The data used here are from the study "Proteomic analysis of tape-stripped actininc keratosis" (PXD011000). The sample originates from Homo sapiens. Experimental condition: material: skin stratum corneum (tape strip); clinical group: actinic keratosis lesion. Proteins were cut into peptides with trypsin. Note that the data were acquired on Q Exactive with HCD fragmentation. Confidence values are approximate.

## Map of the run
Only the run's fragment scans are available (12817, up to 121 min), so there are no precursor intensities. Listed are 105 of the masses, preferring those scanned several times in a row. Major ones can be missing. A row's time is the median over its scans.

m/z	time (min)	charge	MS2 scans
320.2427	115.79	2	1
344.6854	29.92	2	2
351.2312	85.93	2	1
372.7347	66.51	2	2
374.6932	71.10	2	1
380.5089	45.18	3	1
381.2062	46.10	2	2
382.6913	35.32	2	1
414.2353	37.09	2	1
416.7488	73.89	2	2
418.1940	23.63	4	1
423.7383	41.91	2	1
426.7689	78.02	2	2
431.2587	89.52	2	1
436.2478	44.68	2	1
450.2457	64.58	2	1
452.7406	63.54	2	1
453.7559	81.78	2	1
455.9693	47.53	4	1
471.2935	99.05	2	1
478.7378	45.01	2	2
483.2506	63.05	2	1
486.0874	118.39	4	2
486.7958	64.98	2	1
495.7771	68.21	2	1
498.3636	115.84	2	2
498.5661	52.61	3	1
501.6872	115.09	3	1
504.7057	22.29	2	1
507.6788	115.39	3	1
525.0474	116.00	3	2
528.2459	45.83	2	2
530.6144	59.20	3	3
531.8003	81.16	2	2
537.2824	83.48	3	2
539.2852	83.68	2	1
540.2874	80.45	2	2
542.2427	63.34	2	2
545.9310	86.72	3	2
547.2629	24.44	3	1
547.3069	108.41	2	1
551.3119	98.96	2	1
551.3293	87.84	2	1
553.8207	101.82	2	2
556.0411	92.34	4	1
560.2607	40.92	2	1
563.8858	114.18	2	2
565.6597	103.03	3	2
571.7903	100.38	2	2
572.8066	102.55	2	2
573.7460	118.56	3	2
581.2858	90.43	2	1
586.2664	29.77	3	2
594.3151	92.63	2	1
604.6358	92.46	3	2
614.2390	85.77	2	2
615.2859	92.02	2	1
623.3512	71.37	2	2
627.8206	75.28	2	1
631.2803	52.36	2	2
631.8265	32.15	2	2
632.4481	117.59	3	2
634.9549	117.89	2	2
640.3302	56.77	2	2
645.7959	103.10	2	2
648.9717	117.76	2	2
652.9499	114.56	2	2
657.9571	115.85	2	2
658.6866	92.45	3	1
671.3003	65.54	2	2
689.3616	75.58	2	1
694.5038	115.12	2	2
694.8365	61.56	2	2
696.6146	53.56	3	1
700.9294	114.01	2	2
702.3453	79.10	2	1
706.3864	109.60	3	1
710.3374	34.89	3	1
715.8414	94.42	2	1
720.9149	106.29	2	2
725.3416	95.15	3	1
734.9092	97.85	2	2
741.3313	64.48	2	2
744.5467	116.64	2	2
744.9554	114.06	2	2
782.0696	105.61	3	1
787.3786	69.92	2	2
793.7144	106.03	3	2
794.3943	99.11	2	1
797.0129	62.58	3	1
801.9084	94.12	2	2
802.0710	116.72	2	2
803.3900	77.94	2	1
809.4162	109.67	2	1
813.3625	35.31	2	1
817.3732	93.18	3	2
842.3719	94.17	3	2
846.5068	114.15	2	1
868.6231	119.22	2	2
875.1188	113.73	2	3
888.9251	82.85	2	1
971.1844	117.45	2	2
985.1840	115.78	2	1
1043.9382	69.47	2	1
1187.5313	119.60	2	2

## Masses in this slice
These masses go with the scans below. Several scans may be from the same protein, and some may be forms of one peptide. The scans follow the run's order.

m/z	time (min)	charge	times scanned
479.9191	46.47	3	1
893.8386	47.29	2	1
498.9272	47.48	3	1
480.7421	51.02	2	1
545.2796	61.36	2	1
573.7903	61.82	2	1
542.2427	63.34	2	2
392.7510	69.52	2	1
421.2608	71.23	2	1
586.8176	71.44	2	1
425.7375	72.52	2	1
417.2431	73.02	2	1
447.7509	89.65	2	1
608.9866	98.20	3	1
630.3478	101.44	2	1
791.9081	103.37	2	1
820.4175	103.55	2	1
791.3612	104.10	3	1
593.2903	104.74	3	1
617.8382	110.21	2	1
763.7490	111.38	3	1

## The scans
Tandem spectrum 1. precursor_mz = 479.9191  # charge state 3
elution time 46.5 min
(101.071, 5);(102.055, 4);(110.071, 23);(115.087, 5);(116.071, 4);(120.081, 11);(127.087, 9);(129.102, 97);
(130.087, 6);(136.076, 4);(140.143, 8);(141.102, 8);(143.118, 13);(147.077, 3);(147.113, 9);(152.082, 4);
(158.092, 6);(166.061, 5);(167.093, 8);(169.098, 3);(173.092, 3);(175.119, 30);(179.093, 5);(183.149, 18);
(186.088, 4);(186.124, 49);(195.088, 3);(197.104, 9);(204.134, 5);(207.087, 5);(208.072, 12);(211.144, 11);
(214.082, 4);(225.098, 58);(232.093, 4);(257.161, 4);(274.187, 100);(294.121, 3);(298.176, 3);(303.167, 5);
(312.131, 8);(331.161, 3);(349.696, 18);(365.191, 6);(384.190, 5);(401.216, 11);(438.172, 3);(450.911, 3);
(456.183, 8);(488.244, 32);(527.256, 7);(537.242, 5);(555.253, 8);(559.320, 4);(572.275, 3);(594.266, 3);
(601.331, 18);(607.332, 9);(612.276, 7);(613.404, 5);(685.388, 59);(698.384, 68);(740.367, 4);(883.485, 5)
Putative IDs:
  SHSSGVGKPLSPER: 0.99
Protein: Histidine ammonia-lyase (HAL, P42357)
What each peak is: 102.06 (immonium E), 110.07 (immonium H), 158.09 (y1-17), 175.12 (y1), 197.10 (a2), 207.09 (b2-18), 214.08 (int. SSG-18), 225.10 (b2), 232.09 (int. SSG), 294.12 (b3-18), 298.18 (int. PLS), 312.13 (b3), 331.16 (int. SSGV), 349.70 (y6^2+), 384.19 (y3-17), 401.22 (y3), 438.17 (b5-18), 450.91 (y13^3+), 456.18 (b5), 488.24 (y4), 527.26 (a6), 537.24 (b6-18), 555.25 (b6), 594.27 (b7-18), 601.33 (y5), 607.33 (y12^2+), 612.28 (b7), 698.38 (y6), 740.37 (b8)

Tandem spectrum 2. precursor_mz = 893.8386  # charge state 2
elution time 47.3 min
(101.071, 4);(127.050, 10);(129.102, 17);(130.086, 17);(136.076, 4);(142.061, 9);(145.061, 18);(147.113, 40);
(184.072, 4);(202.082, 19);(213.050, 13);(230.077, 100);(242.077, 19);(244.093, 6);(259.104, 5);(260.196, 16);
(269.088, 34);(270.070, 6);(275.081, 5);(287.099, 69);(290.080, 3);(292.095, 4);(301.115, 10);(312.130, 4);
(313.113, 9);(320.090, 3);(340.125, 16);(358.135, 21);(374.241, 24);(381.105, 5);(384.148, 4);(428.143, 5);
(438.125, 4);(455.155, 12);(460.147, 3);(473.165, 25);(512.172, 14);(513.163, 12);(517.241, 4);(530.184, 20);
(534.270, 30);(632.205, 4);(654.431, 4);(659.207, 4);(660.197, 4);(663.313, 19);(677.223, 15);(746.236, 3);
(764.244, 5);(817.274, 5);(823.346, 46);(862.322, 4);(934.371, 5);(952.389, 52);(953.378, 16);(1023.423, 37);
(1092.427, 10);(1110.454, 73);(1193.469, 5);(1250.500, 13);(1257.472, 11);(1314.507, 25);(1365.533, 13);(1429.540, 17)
Putative IDs:
  (cam)-DGGADGM(ox)SAEC(cam)EC(cam)NIK: 0.45
  D(cam)GGADGM(ox)SAEC(cam)EC(cam)NIK: 0.15
Protein: Desmoglein-1 (DSG1, Q02413), if the peptide is right
What each peak is (first sequence): 129.10 (y1-18), 130.09 (y1-17), 145.06 (a1), 147.11 (y1), 202.08 (a2), 230.08 (b2), 244.09 (int. GAD), 259.10 (a3), 260.20 (y2), 269.09 (b3-18), 275.08 (int. C(cam)N), 287.10 (b3), 290.08 (int. EC(cam)), 292.10 (int. GM(ox)S), 301.12 (int. GGAD), 320.09 (int. DGM(ox)), 340.13 (b4-18), 358.14 (b4), 374.24 (y3), 455.16 (b5-18), 473.17 (b5), 512.17 (b6-18), 517.24 (y4-17), 530.18 (b6), 534.27 (y4), 659.21 (b7-18), 663.31 (y5), 677.22 (b7), 746.24 (b8-18), 764.24 (b8), 817.27 (b9-18), 823.35 (y6), 934.37 (y7-18), 952.39 (y7), 1023.42 (y8), 1110.45 (y9), 1314.51 (y11), 1365.53 (y12-64), 1429.54 (y12)

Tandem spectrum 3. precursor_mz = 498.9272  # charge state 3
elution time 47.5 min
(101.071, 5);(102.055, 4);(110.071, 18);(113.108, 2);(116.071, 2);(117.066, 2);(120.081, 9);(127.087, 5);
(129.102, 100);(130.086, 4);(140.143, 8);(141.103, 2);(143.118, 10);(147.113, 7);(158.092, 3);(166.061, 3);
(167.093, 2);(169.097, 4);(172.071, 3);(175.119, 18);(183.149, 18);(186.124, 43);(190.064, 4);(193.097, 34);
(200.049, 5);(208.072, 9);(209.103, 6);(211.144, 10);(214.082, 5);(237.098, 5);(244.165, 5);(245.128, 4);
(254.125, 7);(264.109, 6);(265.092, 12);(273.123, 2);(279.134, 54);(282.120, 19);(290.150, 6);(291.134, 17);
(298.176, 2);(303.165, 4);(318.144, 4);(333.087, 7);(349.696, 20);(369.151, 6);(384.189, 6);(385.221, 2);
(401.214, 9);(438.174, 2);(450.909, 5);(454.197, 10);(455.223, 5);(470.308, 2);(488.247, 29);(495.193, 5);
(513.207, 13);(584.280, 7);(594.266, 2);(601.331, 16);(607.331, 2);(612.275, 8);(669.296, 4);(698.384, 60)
Relative to scan 1, the neutral mass is about 57.02 Da heavier. The peaks in common include scan 1's y1, y3, y4, y5, y6, y6^2+, y12^2+ and y13^3+. Shifted by that mass: that scan's b2 to 282.12, b3 to 369.15, b5 to 513.21, b6 to 612.28, b7 to 669.30.
Putative IDs:
  (cam)-SHSSGVGKPLSPER: 0.65
  SH(cam)SSGVGKPLSPER: 0.10
Protein: Histidine ammonia-lyase (HAL, P42357), if the peptide is right
What each peak is (first sequence): 102.06 (immonium E), 110.07 (immonium H), 117.07 (a1), 158.09 (y1-17), 175.12 (y1), 254.13 (a2), 264.11 (b2-18), 282.12 (b2), 298.18 (int. PLS), 349.70 (y6^2+), 369.15 (b3), 384.19 (y3-17), 401.21 (y3), 438.17 (b4-18), 450.91 (y13^3+), 488.25 (y4), 495.19 (b5-18), 513.21 (b5), 584.28 (a6), 594.27 (b6-18), 601.33 (y5), 607.33 (y12^2+), 612.28 (b6), 669.30 (b7), 698.38 (y6)

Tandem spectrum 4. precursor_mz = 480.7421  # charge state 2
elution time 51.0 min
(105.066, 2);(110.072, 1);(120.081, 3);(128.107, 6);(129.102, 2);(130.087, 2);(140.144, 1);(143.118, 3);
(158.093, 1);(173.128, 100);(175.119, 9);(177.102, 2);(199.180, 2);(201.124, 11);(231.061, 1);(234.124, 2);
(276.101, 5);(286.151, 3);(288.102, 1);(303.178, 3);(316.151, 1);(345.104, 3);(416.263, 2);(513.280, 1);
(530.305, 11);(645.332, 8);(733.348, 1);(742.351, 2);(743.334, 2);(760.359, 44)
Putative IDs:
  SIDDNLQR: 0.99
Protein: Desmoglein-1 (DSG1, Q02413)
What each peak is: 158.09 (y1-17), 173.13 (a2), 175.12 (y1), 201.12 (b2), 231.06 (int. DD), 286.15 (y2-17), 303.18 (y2), 316.15 (b3), 345.10 (int. DDN), 416.26 (y3), 513.28 (y4-17), 530.31 (y4), 645.33 (y5), 742.35 (y6-18), 743.33 (y6-17), 760.36 (y6)

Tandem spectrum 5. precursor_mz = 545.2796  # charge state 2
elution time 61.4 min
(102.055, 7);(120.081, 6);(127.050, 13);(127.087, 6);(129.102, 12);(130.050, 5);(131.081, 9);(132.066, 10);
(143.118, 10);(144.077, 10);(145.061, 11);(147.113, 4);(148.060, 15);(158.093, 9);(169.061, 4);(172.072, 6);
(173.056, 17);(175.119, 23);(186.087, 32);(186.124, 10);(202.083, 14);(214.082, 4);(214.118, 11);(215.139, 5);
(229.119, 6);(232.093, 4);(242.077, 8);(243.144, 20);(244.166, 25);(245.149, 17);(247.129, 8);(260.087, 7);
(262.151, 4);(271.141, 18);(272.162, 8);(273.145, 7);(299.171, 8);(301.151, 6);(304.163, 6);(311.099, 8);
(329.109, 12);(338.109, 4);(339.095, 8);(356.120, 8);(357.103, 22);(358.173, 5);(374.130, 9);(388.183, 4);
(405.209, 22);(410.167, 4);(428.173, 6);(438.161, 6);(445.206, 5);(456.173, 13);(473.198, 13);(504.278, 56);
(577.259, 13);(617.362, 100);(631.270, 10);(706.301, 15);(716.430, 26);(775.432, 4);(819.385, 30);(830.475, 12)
Putative IDs:
  DGSNVIVTER: 0.99
Protein: Desmoglein-1 (DSG1, Q02413)
What each peak is: 102.06 (immonium E), 145.06 (a2), 158.09 (y1-17), 173.06 (b2), 175.12 (y1), 186.12 (int. NV-28), 202.08 (int. SN), 214.12 (int. NV), 232.09 (a3), 242.08 (b3-18), 260.09 (b3), 301.15 (int. SNV), 304.16 (y2), 356.12 (b4-18), 357.10 (b4-17), 358.17 (int. GSNV), 374.13 (b4), 388.18 (y3-17), 405.21 (y3), 445.21 (a5), 456.17 (b5-17), 473.20 (b5), 504.28 (y4), 617.36 (y5), 716.43 (y6), 830.48 (y7)

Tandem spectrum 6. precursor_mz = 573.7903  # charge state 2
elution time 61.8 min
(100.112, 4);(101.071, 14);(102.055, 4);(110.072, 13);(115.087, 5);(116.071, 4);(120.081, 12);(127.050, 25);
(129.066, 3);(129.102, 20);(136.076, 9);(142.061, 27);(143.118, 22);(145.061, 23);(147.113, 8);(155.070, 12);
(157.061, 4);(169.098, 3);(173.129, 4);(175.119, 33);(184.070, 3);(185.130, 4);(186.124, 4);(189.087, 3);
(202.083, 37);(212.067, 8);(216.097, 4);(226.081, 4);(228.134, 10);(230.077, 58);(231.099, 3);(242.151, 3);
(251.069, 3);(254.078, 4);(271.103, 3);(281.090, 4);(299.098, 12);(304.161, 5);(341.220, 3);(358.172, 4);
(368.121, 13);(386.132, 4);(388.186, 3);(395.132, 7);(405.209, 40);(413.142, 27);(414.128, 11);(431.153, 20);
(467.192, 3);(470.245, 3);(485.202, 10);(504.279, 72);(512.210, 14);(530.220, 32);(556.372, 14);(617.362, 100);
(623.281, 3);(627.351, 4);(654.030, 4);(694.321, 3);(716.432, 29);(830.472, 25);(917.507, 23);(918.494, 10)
Against scan 5, this peptide measures about 57.02 Da heavier. Shared peaks include that scan's y1, y2, y3, y4, y5, y6 and y7. Moved by the same mass: that scan's b2 to 230.08, b4 to 431.15, b5 to 530.22.
Putative IDs:
  (cam)-DGSNVIVTER: 0.60
  D(cam)GSNVIVTER: 0.05
Protein: Desmoglein-1 (DSG1, Q02413), if the peptide is right
What each peak is (first sequence): 102.06 (immonium E), 145.06 (a1), 175.12 (y1), 202.08 (a2), 212.07 (b2-18), 230.08 (b2), 231.10 (int. TE), 299.10 (b3-18), 304.16 (y2), 358.17 (int. GSNV), 388.19 (y3-17), 405.21 (y3), 413.14 (b4-18), 414.13 (b4-17), 431.15 (b4), 504.28 (y4), 512.21 (b5-18), 530.22 (b5), 617.36 (y5), 716.43 (y6), 830.47 (y7), 917.51 (y8)

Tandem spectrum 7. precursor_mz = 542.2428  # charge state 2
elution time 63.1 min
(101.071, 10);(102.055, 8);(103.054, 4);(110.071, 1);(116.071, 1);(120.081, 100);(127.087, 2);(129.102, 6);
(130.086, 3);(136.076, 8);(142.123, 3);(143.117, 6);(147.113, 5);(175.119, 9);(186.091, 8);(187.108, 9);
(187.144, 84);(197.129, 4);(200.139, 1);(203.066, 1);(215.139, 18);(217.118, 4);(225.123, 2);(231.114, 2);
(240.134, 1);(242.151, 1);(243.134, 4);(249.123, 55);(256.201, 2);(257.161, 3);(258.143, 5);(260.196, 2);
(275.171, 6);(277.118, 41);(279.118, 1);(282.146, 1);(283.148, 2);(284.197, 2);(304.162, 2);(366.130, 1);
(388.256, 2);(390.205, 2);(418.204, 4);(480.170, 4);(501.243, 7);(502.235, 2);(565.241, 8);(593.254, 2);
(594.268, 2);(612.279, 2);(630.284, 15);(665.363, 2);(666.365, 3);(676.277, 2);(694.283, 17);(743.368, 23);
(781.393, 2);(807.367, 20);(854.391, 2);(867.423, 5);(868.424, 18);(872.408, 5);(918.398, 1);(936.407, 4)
Putative IDs:
  FEIEM(ox)NER: 0.99
Protein: Desmoglein-1 (DSG1, Q02413)
What each peak is: 102.06 (immonium E), 120.08 (immonium F), 175.12 (y1), 215.14 (int. EI-28), 225.12 (int. EI-18), 243.13 (int. EI), 249.12 (a2), 277.12 (b2), 304.16 (y2), 390.21 (b3), 418.20 (y3), 501.24 (y4-64), 565.24 (y4), 630.28 (y5-64), 676.28 (y5-18), 694.28 (y5), 743.37 (y6-64), 807.37 (y6), 872.41 (y7-64), 918.40 (y7-18), 936.41 (y7)

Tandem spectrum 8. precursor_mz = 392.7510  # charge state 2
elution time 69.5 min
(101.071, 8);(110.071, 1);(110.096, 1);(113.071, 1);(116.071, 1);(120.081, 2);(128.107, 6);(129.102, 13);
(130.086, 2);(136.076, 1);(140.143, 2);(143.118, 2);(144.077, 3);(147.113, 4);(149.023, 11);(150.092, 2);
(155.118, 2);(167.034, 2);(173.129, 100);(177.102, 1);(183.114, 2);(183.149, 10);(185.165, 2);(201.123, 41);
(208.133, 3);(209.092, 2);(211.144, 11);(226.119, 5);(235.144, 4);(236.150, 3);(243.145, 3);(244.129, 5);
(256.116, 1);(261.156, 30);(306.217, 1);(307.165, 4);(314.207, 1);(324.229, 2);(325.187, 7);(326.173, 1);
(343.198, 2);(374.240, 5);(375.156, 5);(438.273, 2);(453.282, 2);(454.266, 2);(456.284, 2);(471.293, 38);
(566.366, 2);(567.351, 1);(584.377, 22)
Putative IDs:
  TVIPINK: 0.95
Protein: Histidine ammonia-lyase (HAL, P42357)
What each peak is: 129.10 (y1-18), 130.09 (y1-17), 147.11 (y1), 173.13 (a2), 183.11 (b2-18), 183.15 (int. IP-28), 201.12 (b2), 211.14 (int. IP), 236.15 (y4^2+), 243.15 (y2-18), 244.13 (y2-17), 261.16 (y2), 314.21 (b3), 324.23 (int. IPI), 325.19 (int. PIN), 374.24 (y3), 438.27 (int. IPIN), 453.28 (y4-18), 454.27 (y4-17), 471.29 (y4), 567.35 (y5-17), 584.38 (y5)

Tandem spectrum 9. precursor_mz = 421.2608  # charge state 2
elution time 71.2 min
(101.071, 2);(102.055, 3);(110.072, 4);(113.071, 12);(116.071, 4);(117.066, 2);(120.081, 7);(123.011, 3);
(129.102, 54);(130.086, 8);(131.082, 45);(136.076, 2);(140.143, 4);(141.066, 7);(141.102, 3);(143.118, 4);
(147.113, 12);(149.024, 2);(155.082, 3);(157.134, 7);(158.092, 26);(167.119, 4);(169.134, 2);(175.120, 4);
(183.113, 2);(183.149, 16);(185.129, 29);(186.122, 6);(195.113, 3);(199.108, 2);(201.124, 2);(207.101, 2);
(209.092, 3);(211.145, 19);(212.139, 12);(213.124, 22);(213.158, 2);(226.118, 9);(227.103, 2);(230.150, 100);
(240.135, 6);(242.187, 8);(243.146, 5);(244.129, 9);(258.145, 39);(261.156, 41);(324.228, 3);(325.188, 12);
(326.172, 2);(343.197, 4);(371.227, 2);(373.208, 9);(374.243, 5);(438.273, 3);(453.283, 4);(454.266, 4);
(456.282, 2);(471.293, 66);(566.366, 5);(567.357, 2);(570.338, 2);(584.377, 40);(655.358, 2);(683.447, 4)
Relative to scan 8, the neutral mass is about 57.02 Da heavier. Recurring here: that scan's y1, y2, y3, y4 and y5. Shifted by that mass: that scan's b2 to 258.15, b3 to 371.23.
Putative IDs:
  (cam)-TVIPINK: 0.85
Protein: Histidine ammonia-lyase (HAL, P42357)
What each peak is: 129.10 (y1-18), 130.09 (y1-17), 131.08 (a1), 147.11 (y1), 183.15 (int. IP-28), 211.15 (int. IP), 213.16 (int. VI), 230.15 (a2), 240.14 (b2-18), 243.15 (y2-18), 244.13 (y2-17), 258.15 (b2), 261.16 (y2), 324.23 (int. IPI), 325.19 (int. PIN), 371.23 (b3), 374.24 (y3), 438.27 (int. IPIN), 453.28 (y4-18), 454.27 (y4-17), 471.29 (y4), 567.36 (y5-17), 584.38 (y5), 683.45 (y6)

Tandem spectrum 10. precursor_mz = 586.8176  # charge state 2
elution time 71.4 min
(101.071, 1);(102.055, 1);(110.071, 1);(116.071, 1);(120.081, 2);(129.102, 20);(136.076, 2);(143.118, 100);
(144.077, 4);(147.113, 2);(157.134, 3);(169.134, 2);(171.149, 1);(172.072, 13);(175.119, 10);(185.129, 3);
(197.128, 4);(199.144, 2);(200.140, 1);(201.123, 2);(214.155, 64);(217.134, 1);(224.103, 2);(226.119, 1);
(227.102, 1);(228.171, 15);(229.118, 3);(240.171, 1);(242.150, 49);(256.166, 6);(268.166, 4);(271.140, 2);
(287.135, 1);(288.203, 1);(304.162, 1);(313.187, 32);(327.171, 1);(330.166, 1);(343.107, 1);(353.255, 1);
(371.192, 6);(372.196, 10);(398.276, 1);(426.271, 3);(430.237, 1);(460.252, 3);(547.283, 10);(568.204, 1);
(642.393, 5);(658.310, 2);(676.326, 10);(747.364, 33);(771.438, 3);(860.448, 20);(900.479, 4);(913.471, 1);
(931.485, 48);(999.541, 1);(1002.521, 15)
Putative IDs:
  (cam)-LAAIAESGVER: 0.80
Protein: Proteasome subunit beta type-6 (PSMB6, P28072), if the peptide is right
What each peak is: 102.06 (immonium E), 143.12 (a1), 157.13 (int. AI-28), 175.12 (y1), 185.13 (int. AI), 201.12 (int. VE-28), 214.16 (a2), 229.12 (int. VE), 242.15 (b2), 256.17 (int. AAI), 287.14 (y2-17), 304.16 (y2), 313.19 (b3), 398.28 (a4), 426.27 (b4), 460.25 (y4), 547.28 (y5), 658.31 (y6-18), 676.33 (y6), 747.36 (y7), 860.45 (y8), 913.47 (y9-18), 931.49 (y9), 1002.52 (y10)

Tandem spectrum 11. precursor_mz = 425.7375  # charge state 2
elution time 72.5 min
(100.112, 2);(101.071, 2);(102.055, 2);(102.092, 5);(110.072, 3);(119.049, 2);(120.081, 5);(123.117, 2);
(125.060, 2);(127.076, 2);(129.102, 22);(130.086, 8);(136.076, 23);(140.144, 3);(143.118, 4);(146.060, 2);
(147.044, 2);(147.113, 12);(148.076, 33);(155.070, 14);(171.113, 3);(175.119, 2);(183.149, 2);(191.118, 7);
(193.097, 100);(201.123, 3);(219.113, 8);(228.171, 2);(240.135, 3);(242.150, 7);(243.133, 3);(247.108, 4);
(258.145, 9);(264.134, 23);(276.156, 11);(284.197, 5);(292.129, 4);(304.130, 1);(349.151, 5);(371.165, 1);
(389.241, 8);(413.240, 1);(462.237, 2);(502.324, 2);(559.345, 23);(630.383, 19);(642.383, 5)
Putative IDs:
  (cam)-YAGLLEK: 0.85
Protein: Platelet-activating factor acetylhydrolase IB subunit beta (PAFAH1B1, P43034)
What each peak is: 102.06 (immonium E), 129.10 (y1-18), 130.09 (y1-17), 136.08 (immonium Y), 143.12 (int. GL-28), 147.11 (y1), 171.11 (int. GL), 193.10 (a1), 242.15 (int. AGL), 243.13 (int. LE), 258.15 (y2-18), 264.13 (a2), 276.16 (y2), 284.20 (int. GLL), 292.13 (b2), 349.15 (b3), 389.24 (y3), 413.24 (int. GLLE), 462.24 (b4), 502.32 (y4), 559.35 (y5), 630.38 (y6)

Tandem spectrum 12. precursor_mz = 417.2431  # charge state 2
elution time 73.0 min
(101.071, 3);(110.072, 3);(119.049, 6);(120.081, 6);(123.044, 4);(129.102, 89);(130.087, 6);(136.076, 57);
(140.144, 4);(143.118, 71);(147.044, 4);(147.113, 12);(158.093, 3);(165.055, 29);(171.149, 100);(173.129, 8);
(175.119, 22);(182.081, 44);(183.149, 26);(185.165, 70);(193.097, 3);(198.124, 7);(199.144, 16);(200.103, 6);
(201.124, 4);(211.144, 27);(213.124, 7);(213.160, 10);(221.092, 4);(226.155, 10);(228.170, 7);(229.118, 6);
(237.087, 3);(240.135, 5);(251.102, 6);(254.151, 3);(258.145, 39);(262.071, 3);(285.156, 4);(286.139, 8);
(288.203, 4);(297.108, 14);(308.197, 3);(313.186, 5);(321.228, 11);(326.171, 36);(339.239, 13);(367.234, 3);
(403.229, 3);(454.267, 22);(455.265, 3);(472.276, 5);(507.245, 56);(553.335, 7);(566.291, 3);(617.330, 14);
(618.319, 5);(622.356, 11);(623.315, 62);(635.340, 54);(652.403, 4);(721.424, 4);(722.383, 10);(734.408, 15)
Putative IDs:
  VVKPLDY: 0.98
Protein: Desmoglein-1 (DSG1, Q02413) (or a close relative)
What each peak is: 136.08 (immonium Y), 171.15 (a2), 182.08 (y1), 199.14 (b2), 297.11 (y2), 326.17 (int. PLD), 339.24 (int. KPL), 454.27 (int. KPLD), 507.25 (y4), 617.33 (y5-18), 618.32 (y5-17), 635.34 (y5), 652.40 (b6), 734.41 (y6)

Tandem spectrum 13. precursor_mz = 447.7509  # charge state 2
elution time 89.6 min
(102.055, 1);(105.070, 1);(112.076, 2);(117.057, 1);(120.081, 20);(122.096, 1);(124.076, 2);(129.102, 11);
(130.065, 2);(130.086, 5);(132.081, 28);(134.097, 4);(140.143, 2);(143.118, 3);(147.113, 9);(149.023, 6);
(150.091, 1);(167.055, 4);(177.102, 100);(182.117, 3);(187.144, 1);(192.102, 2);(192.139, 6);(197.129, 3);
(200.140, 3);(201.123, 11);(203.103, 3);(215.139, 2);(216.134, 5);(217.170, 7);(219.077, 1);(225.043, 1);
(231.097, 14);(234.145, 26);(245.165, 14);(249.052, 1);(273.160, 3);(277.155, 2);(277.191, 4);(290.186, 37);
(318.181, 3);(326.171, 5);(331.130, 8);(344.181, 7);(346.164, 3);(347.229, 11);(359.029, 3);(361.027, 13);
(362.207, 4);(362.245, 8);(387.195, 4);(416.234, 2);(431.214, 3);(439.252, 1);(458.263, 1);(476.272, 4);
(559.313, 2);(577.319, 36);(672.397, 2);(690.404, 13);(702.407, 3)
Putative IDs:
  (cam)-FLTEISK: 0.85
Protein: Serpin B13 (SERPINB13, Q9UIV8)
What each peak is: 102.06 (immonium E), 120.08 (immonium F), 129.10 (y1-18), 130.09 (y1-17), 147.11 (y1), 177.10 (a1), 187.14 (int. LT-28), 197.13 (int. LT-18), 201.12 (int. IS), 203.10 (int. TE-28), 215.14 (int. LT), 216.13 (y2-18), 231.10 (int. TE), 234.15 (y2), 290.19 (a2), 318.18 (b2), 326.17 (int. LTE-18), 344.18 (int. LTE), 347.23 (y3), 431.21 (int. TEIS), 458.26 (y4-18), 476.27 (y4), 559.31 (y5-18), 577.32 (y5), 672.40 (y6-18), 690.40 (y6)

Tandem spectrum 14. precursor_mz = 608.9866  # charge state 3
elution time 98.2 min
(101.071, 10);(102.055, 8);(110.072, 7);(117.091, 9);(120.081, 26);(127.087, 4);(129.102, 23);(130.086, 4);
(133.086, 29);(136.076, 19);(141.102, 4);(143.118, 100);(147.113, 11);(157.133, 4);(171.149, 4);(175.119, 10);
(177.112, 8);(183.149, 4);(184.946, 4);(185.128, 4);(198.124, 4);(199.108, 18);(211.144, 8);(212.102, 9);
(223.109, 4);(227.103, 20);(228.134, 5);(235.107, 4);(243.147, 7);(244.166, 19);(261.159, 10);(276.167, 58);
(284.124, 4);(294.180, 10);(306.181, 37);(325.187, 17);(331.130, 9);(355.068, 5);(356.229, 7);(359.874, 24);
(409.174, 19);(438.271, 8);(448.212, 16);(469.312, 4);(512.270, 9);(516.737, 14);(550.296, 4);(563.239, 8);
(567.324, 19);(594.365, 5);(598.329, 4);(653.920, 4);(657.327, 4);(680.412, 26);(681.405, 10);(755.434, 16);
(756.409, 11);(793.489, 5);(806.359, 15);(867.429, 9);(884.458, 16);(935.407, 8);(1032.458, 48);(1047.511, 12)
Putative IDs:
  (cam)-GKIPNLLPEGSVDGDTR: 0.85
Protein: Plasminogen activator inhibitor 2 (SERPINB2, P05120)
What each peak is: 102.06 (immonium E), 175.12 (y1), 243.15 (b2), 276.17 (y2), 284.12 (int. PEG), 325.19 (int. IPN), 356.23 (b3), 438.27 (int. IPNL), 448.21 (y4), 516.74 (y10^2+), 550.30 (b5-17), 563.24 (y5), 567.32 (b5), 680.41 (b6), 793.49 (b7), 806.36 (y8), 935.41 (y9), 1032.46 (y10)

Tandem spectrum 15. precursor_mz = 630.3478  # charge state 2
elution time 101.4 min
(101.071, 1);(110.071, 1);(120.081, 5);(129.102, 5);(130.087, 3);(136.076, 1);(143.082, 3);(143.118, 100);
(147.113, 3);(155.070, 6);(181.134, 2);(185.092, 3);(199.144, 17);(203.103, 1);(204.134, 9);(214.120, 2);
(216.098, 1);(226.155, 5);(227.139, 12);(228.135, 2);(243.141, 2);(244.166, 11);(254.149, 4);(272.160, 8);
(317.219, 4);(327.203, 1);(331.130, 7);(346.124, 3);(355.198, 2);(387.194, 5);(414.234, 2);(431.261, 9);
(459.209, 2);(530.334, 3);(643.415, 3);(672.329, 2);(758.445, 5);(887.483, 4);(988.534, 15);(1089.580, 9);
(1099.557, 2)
Putative IDs:
  (cam)-LTTEDLVNLGK: 0.85
Protein: Histidine ammonia-lyase (HAL, P42357)
What each peak is: 129.10 (y1-18), 130.09 (y1-17), 143.12 (a1), 147.11 (y1), 185.09 (int. TT-18), 203.10 (int. TT), 204.13 (y2), 214.12 (int. VN), 228.14 (int. NL), 244.17 (a2), 254.15 (b2-18), 272.16 (b2), 317.22 (y3), 327.20 (int. LVN), 346.12 (int. TED), 355.20 (b3-18), 414.23 (y4-17), 431.26 (y4), 459.21 (int. TEDL), 530.33 (y5), 643.42 (y6), 758.45 (y7), 887.48 (y8), 988.53 (y9), 1089.58 (y10)

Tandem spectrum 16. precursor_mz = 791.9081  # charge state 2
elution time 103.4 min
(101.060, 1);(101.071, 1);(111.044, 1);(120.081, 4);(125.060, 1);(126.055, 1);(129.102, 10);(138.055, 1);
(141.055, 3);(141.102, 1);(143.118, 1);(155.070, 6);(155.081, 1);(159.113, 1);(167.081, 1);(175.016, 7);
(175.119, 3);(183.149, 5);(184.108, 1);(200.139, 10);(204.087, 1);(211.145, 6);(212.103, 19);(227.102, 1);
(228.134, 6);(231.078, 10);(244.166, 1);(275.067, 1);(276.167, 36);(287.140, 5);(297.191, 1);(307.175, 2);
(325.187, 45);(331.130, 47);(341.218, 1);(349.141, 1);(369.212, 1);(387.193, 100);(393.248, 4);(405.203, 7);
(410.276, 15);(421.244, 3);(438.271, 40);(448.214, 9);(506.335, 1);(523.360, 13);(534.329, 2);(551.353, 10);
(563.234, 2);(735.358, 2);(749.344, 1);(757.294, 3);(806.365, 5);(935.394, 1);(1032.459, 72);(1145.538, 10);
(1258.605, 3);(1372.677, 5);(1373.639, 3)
Against scan 14, this peptide measures about 242.14 Da lighter. Recurring here: that scan's y1, y2, y4, y5, y8, y9 and y10. Moved by the same mass: that scan's b5 to 325.19 (b3 here), b6 to 438.27 (b4 here), b7 to 551.35 (b5 here).
Putative IDs:
  IPNLLPEGSVDGDTR: 0.99
Protein: Plasminogen activator inhibitor 2 (SERPINB2, P05120)
What each peak is: 175.12 (y1), 183.15 (a2), 184.11 (int. PN-28), 200.14 (int. NL-28), 211.15 (b2), 212.10 (int. PN), 227.10 (int. PE), 228.13 (int. NL), 276.17 (y2), 297.19 (a3), 307.18 (b3-18), 325.19 (b3), 341.22 (int. NLL), 410.28 (a4), 421.24 (b4-17), 438.27 (b4), 448.21 (y4), 523.36 (a5), 534.33 (b5-17), 551.35 (b5), 563.23 (y5), 735.36 (y14^2+), 749.34 (y7), 806.37 (y8), 935.39 (y9), 1032.46 (y10), 1145.54 (y11), 1372.68 (y13)

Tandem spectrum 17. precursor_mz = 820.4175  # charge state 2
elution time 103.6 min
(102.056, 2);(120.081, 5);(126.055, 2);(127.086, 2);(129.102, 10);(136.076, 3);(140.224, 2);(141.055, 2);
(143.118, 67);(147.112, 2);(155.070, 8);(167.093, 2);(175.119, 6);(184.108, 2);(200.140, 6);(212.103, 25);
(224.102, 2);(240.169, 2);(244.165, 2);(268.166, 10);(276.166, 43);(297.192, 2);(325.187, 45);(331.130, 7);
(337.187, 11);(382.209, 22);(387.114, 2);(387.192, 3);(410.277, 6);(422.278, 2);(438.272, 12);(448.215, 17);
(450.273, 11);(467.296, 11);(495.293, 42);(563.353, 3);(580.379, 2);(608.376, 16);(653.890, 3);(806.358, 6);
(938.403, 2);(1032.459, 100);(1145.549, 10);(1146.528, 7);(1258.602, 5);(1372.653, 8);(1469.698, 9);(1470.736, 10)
Compared with scan 16, the neutral mass is about 57.02 Da heavier. Recurring here: scan 16's y1, y2, y4, y8, y10, y11 and y13. Moved by the same mass: scan 16's b2 to 268.17, b3 to 382.21, b4 to 495.29, b5 to 608.38.
Putative IDs:
  (cam)-IPNLLPEGSVDGDTR: 0.75
Protein: Plasminogen activator inhibitor 2 (SERPINB2, P05120), if the peptide is right
What each peak is: 102.06 (immonium E), 143.12 (a1), 175.12 (y1), 184.11 (int. PN-28), 212.10 (int. PN), 240.17 (a2), 268.17 (b2), 276.17 (y2), 325.19 (int. PNL), 382.21 (b3), 438.27 (int. PNLL), 448.22 (y4), 467.30 (a4), 495.29 (b4), 580.38 (a5), 608.38 (b5), 806.36 (y8), 1032.46 (y10), 1145.55 (y11), 1372.65 (y13)

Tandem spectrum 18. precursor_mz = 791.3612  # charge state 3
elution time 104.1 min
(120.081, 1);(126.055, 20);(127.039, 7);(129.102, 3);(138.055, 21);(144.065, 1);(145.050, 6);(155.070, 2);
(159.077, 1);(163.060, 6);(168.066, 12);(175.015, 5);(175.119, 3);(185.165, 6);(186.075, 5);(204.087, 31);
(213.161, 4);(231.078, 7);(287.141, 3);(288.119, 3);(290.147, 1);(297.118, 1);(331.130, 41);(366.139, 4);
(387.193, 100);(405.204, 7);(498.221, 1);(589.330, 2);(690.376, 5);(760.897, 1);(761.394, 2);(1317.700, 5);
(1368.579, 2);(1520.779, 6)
Putative IDs:
  TGEIN(HexNAc2Hex4)ITSIVDR: 0.90
Protein: Desmoglein-1 (DSG1, Q02413)
What each peak is: 138.06 (HexNAc fragment), 144.07 (HexNAc fragment), 159.08 (b2), 168.07 (HexNAc-2H2O), 175.12 (y1), 186.08 (HexNAc-H2O), 204.09 (HexNAc), 288.12 (b3), 290.15 (y2), 366.14 (HexHexNAc), 498.22 (b5-17), 589.33 (y5), 690.38 (y6), 760.90 (Y1^2+), 761.39 (Y1^2+ iso1), 1317.70 (Y0), 1520.78 (Y1)

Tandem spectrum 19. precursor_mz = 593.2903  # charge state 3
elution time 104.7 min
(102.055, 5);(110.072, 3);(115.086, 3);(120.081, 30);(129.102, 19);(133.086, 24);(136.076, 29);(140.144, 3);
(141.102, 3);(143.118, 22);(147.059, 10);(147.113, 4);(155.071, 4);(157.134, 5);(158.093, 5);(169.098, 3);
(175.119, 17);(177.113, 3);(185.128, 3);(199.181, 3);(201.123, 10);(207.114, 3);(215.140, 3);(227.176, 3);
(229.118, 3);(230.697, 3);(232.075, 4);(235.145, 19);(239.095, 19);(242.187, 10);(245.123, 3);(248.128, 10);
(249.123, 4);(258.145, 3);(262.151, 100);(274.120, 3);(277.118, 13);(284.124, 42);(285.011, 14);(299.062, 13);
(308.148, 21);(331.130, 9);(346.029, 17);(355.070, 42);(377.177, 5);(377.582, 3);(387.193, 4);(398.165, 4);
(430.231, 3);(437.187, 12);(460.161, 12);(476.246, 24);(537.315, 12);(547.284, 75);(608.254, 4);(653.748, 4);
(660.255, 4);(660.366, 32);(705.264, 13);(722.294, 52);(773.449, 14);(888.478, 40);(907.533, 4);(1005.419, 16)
Putative IDs:
  (carb)-YVMGNNPADLLAVDSR: 0.90
Protein: Desmoglein-1 (DSG1, Q02413)
What each peak is: 136.08 (immonium Y), 141.10 (int. PA-28), 157.13 (int. LA-28), 158.09 (y1-17), 169.10 (int. PA), 175.12 (y1), 185.13 (int. LA), 199.18 (int. LL-28), 201.12 (int. DL-28), 227.18 (int. LL), 229.12 (int. DL), 245.12 (y2-17), 262.15 (y2), 284.12 (int. PAD), 377.18 (y3), 398.17 (int. NPAD), 437.19 (b3), 476.25 (y4), 547.28 (y5), 608.25 (b5), 660.37 (y6), 705.26 (b6-17), 722.29 (b6), 773.45 (y7), 888.48 (y8), 1005.42 (b9)

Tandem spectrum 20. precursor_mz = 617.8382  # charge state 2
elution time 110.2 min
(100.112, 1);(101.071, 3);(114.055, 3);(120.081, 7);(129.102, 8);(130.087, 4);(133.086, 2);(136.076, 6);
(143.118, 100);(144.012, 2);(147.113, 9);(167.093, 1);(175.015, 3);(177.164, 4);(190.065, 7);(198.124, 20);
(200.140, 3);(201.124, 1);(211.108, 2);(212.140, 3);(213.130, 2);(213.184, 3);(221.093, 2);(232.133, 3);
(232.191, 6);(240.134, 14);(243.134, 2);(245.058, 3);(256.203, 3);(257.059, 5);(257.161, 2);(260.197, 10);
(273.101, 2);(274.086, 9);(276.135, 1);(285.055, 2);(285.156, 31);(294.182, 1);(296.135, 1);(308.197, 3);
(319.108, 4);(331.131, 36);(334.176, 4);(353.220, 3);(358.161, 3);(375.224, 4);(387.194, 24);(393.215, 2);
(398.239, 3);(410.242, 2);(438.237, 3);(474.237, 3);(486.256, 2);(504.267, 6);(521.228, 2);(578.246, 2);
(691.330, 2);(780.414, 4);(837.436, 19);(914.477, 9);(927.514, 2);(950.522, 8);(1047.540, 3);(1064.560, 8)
Putative IDs:
  (cam)-LNIGYIEDLK: 0.90
Protein: Plasminogen activator inhibitor 2 (SERPINB2, P05120)
What each peak is: 129.10 (y1-18), 130.09 (y1-17), 136.08 (immonium Y), 143.12 (a1), 147.11 (y1), 221.09 (int. GY), 243.13 (int. IE), 257.16 (a2), 260.20 (y2), 285.16 (b2), 334.18 (int. IGY), 358.16 (int. IED), 375.22 (y3), 398.24 (b3), 438.24 (b4-17), 486.26 (y4-18), 504.27 (y4), 521.23 (int. YIED), 780.41 (y6), 837.44 (y7), 950.52 (y8), 1047.54 (y9-17), 1064.56 (y9)

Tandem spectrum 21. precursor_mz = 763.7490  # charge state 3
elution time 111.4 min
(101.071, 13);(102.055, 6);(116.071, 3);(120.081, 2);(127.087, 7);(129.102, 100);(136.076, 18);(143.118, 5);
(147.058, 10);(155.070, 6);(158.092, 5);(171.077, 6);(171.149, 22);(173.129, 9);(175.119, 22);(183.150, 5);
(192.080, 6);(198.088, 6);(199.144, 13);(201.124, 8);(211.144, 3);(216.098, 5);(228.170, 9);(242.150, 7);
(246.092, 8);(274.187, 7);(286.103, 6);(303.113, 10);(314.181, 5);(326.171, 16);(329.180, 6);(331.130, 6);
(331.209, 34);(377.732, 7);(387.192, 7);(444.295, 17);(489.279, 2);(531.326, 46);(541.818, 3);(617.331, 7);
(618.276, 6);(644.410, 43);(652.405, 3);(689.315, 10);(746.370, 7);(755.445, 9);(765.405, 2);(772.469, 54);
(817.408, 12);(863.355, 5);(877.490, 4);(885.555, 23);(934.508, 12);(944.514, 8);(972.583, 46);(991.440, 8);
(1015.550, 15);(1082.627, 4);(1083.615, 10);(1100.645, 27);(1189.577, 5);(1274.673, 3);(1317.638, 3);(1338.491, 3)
Putative IDs: not identified

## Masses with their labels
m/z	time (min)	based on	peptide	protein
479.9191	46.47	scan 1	SHSSGVGKPLSPER	HAL
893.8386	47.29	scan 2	(cam)-DGGADGM(ox)SAEC(cam)EC(cam)NIK (only a guess)	DSG1, if the peptide is right
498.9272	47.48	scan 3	(cam)-SHSSGVGKPLSPER (uncertain)	HAL, if the peptide is right
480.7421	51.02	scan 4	SIDDNLQR	DSG1
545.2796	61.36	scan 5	DGSNVIVTER	DSG1
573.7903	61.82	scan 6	(cam)-DGSNVIVTER (uncertain)	DSG1, if the peptide is right
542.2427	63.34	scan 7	FEIEM(ox)NER	DSG1
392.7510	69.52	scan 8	TVIPINK	HAL
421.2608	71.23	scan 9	(cam)-TVIPINK	HAL
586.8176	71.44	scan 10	(cam)-LAAIAESGVER (uncertain)	PSMB6, if the peptide is right
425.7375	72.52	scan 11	(cam)-YAGLLEK	PAFAH1B1
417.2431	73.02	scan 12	VVKPLDY	DSG1 (or a close relative)
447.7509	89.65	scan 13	(cam)-FLTEISK	SERPINB13
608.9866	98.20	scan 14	(cam)-GKIPNLLPEGSVDGDTR	SERPINB2
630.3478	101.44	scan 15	(cam)-LTTEDLVNLGK	HAL
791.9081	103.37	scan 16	IPNLLPEGSVDGDTR	SERPINB2
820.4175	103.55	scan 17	(cam)-IPNLLPEGSVDGDTR (uncertain)	SERPINB2, if the peptide is right
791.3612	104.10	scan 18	TGEIN(HexNAc2Hex4)ITSIVDR	DSG1
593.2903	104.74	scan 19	(carb)-YVMGNNPADLLAVDSR	DSG1
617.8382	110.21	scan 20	(cam)-LNIGYIEDLK	SERPINB2
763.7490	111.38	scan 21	no label	-

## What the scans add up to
- Scans 1, 8, 9 and 15: 3 peptides of Histidine ammonia-lyase (HAL, P42357). These scans cover residues 121-131, 176-182 and 193-206 of its 657 residues. Scan 3 may belong here too.
- Scans 4, 5, 7, 12, 18 and 19: 6 peptides of Desmoglein-1 (DSG1, Q02413). These scans cover residues 106-117, 318-325, 333-339, 423-438, 466-473 and 888-897 of its 1049 residues. 1 of the peptides could also come from a close relative. Scans 2 and 6 may belong here too.
- Scans 14, 16 and 20: 3 peptides of Plasminogen activator inhibitor 2 (SERPINB2, P05120). These scans cover residues 179-195 and 241-250 of its 415 residues. Scan 17 may belong here too.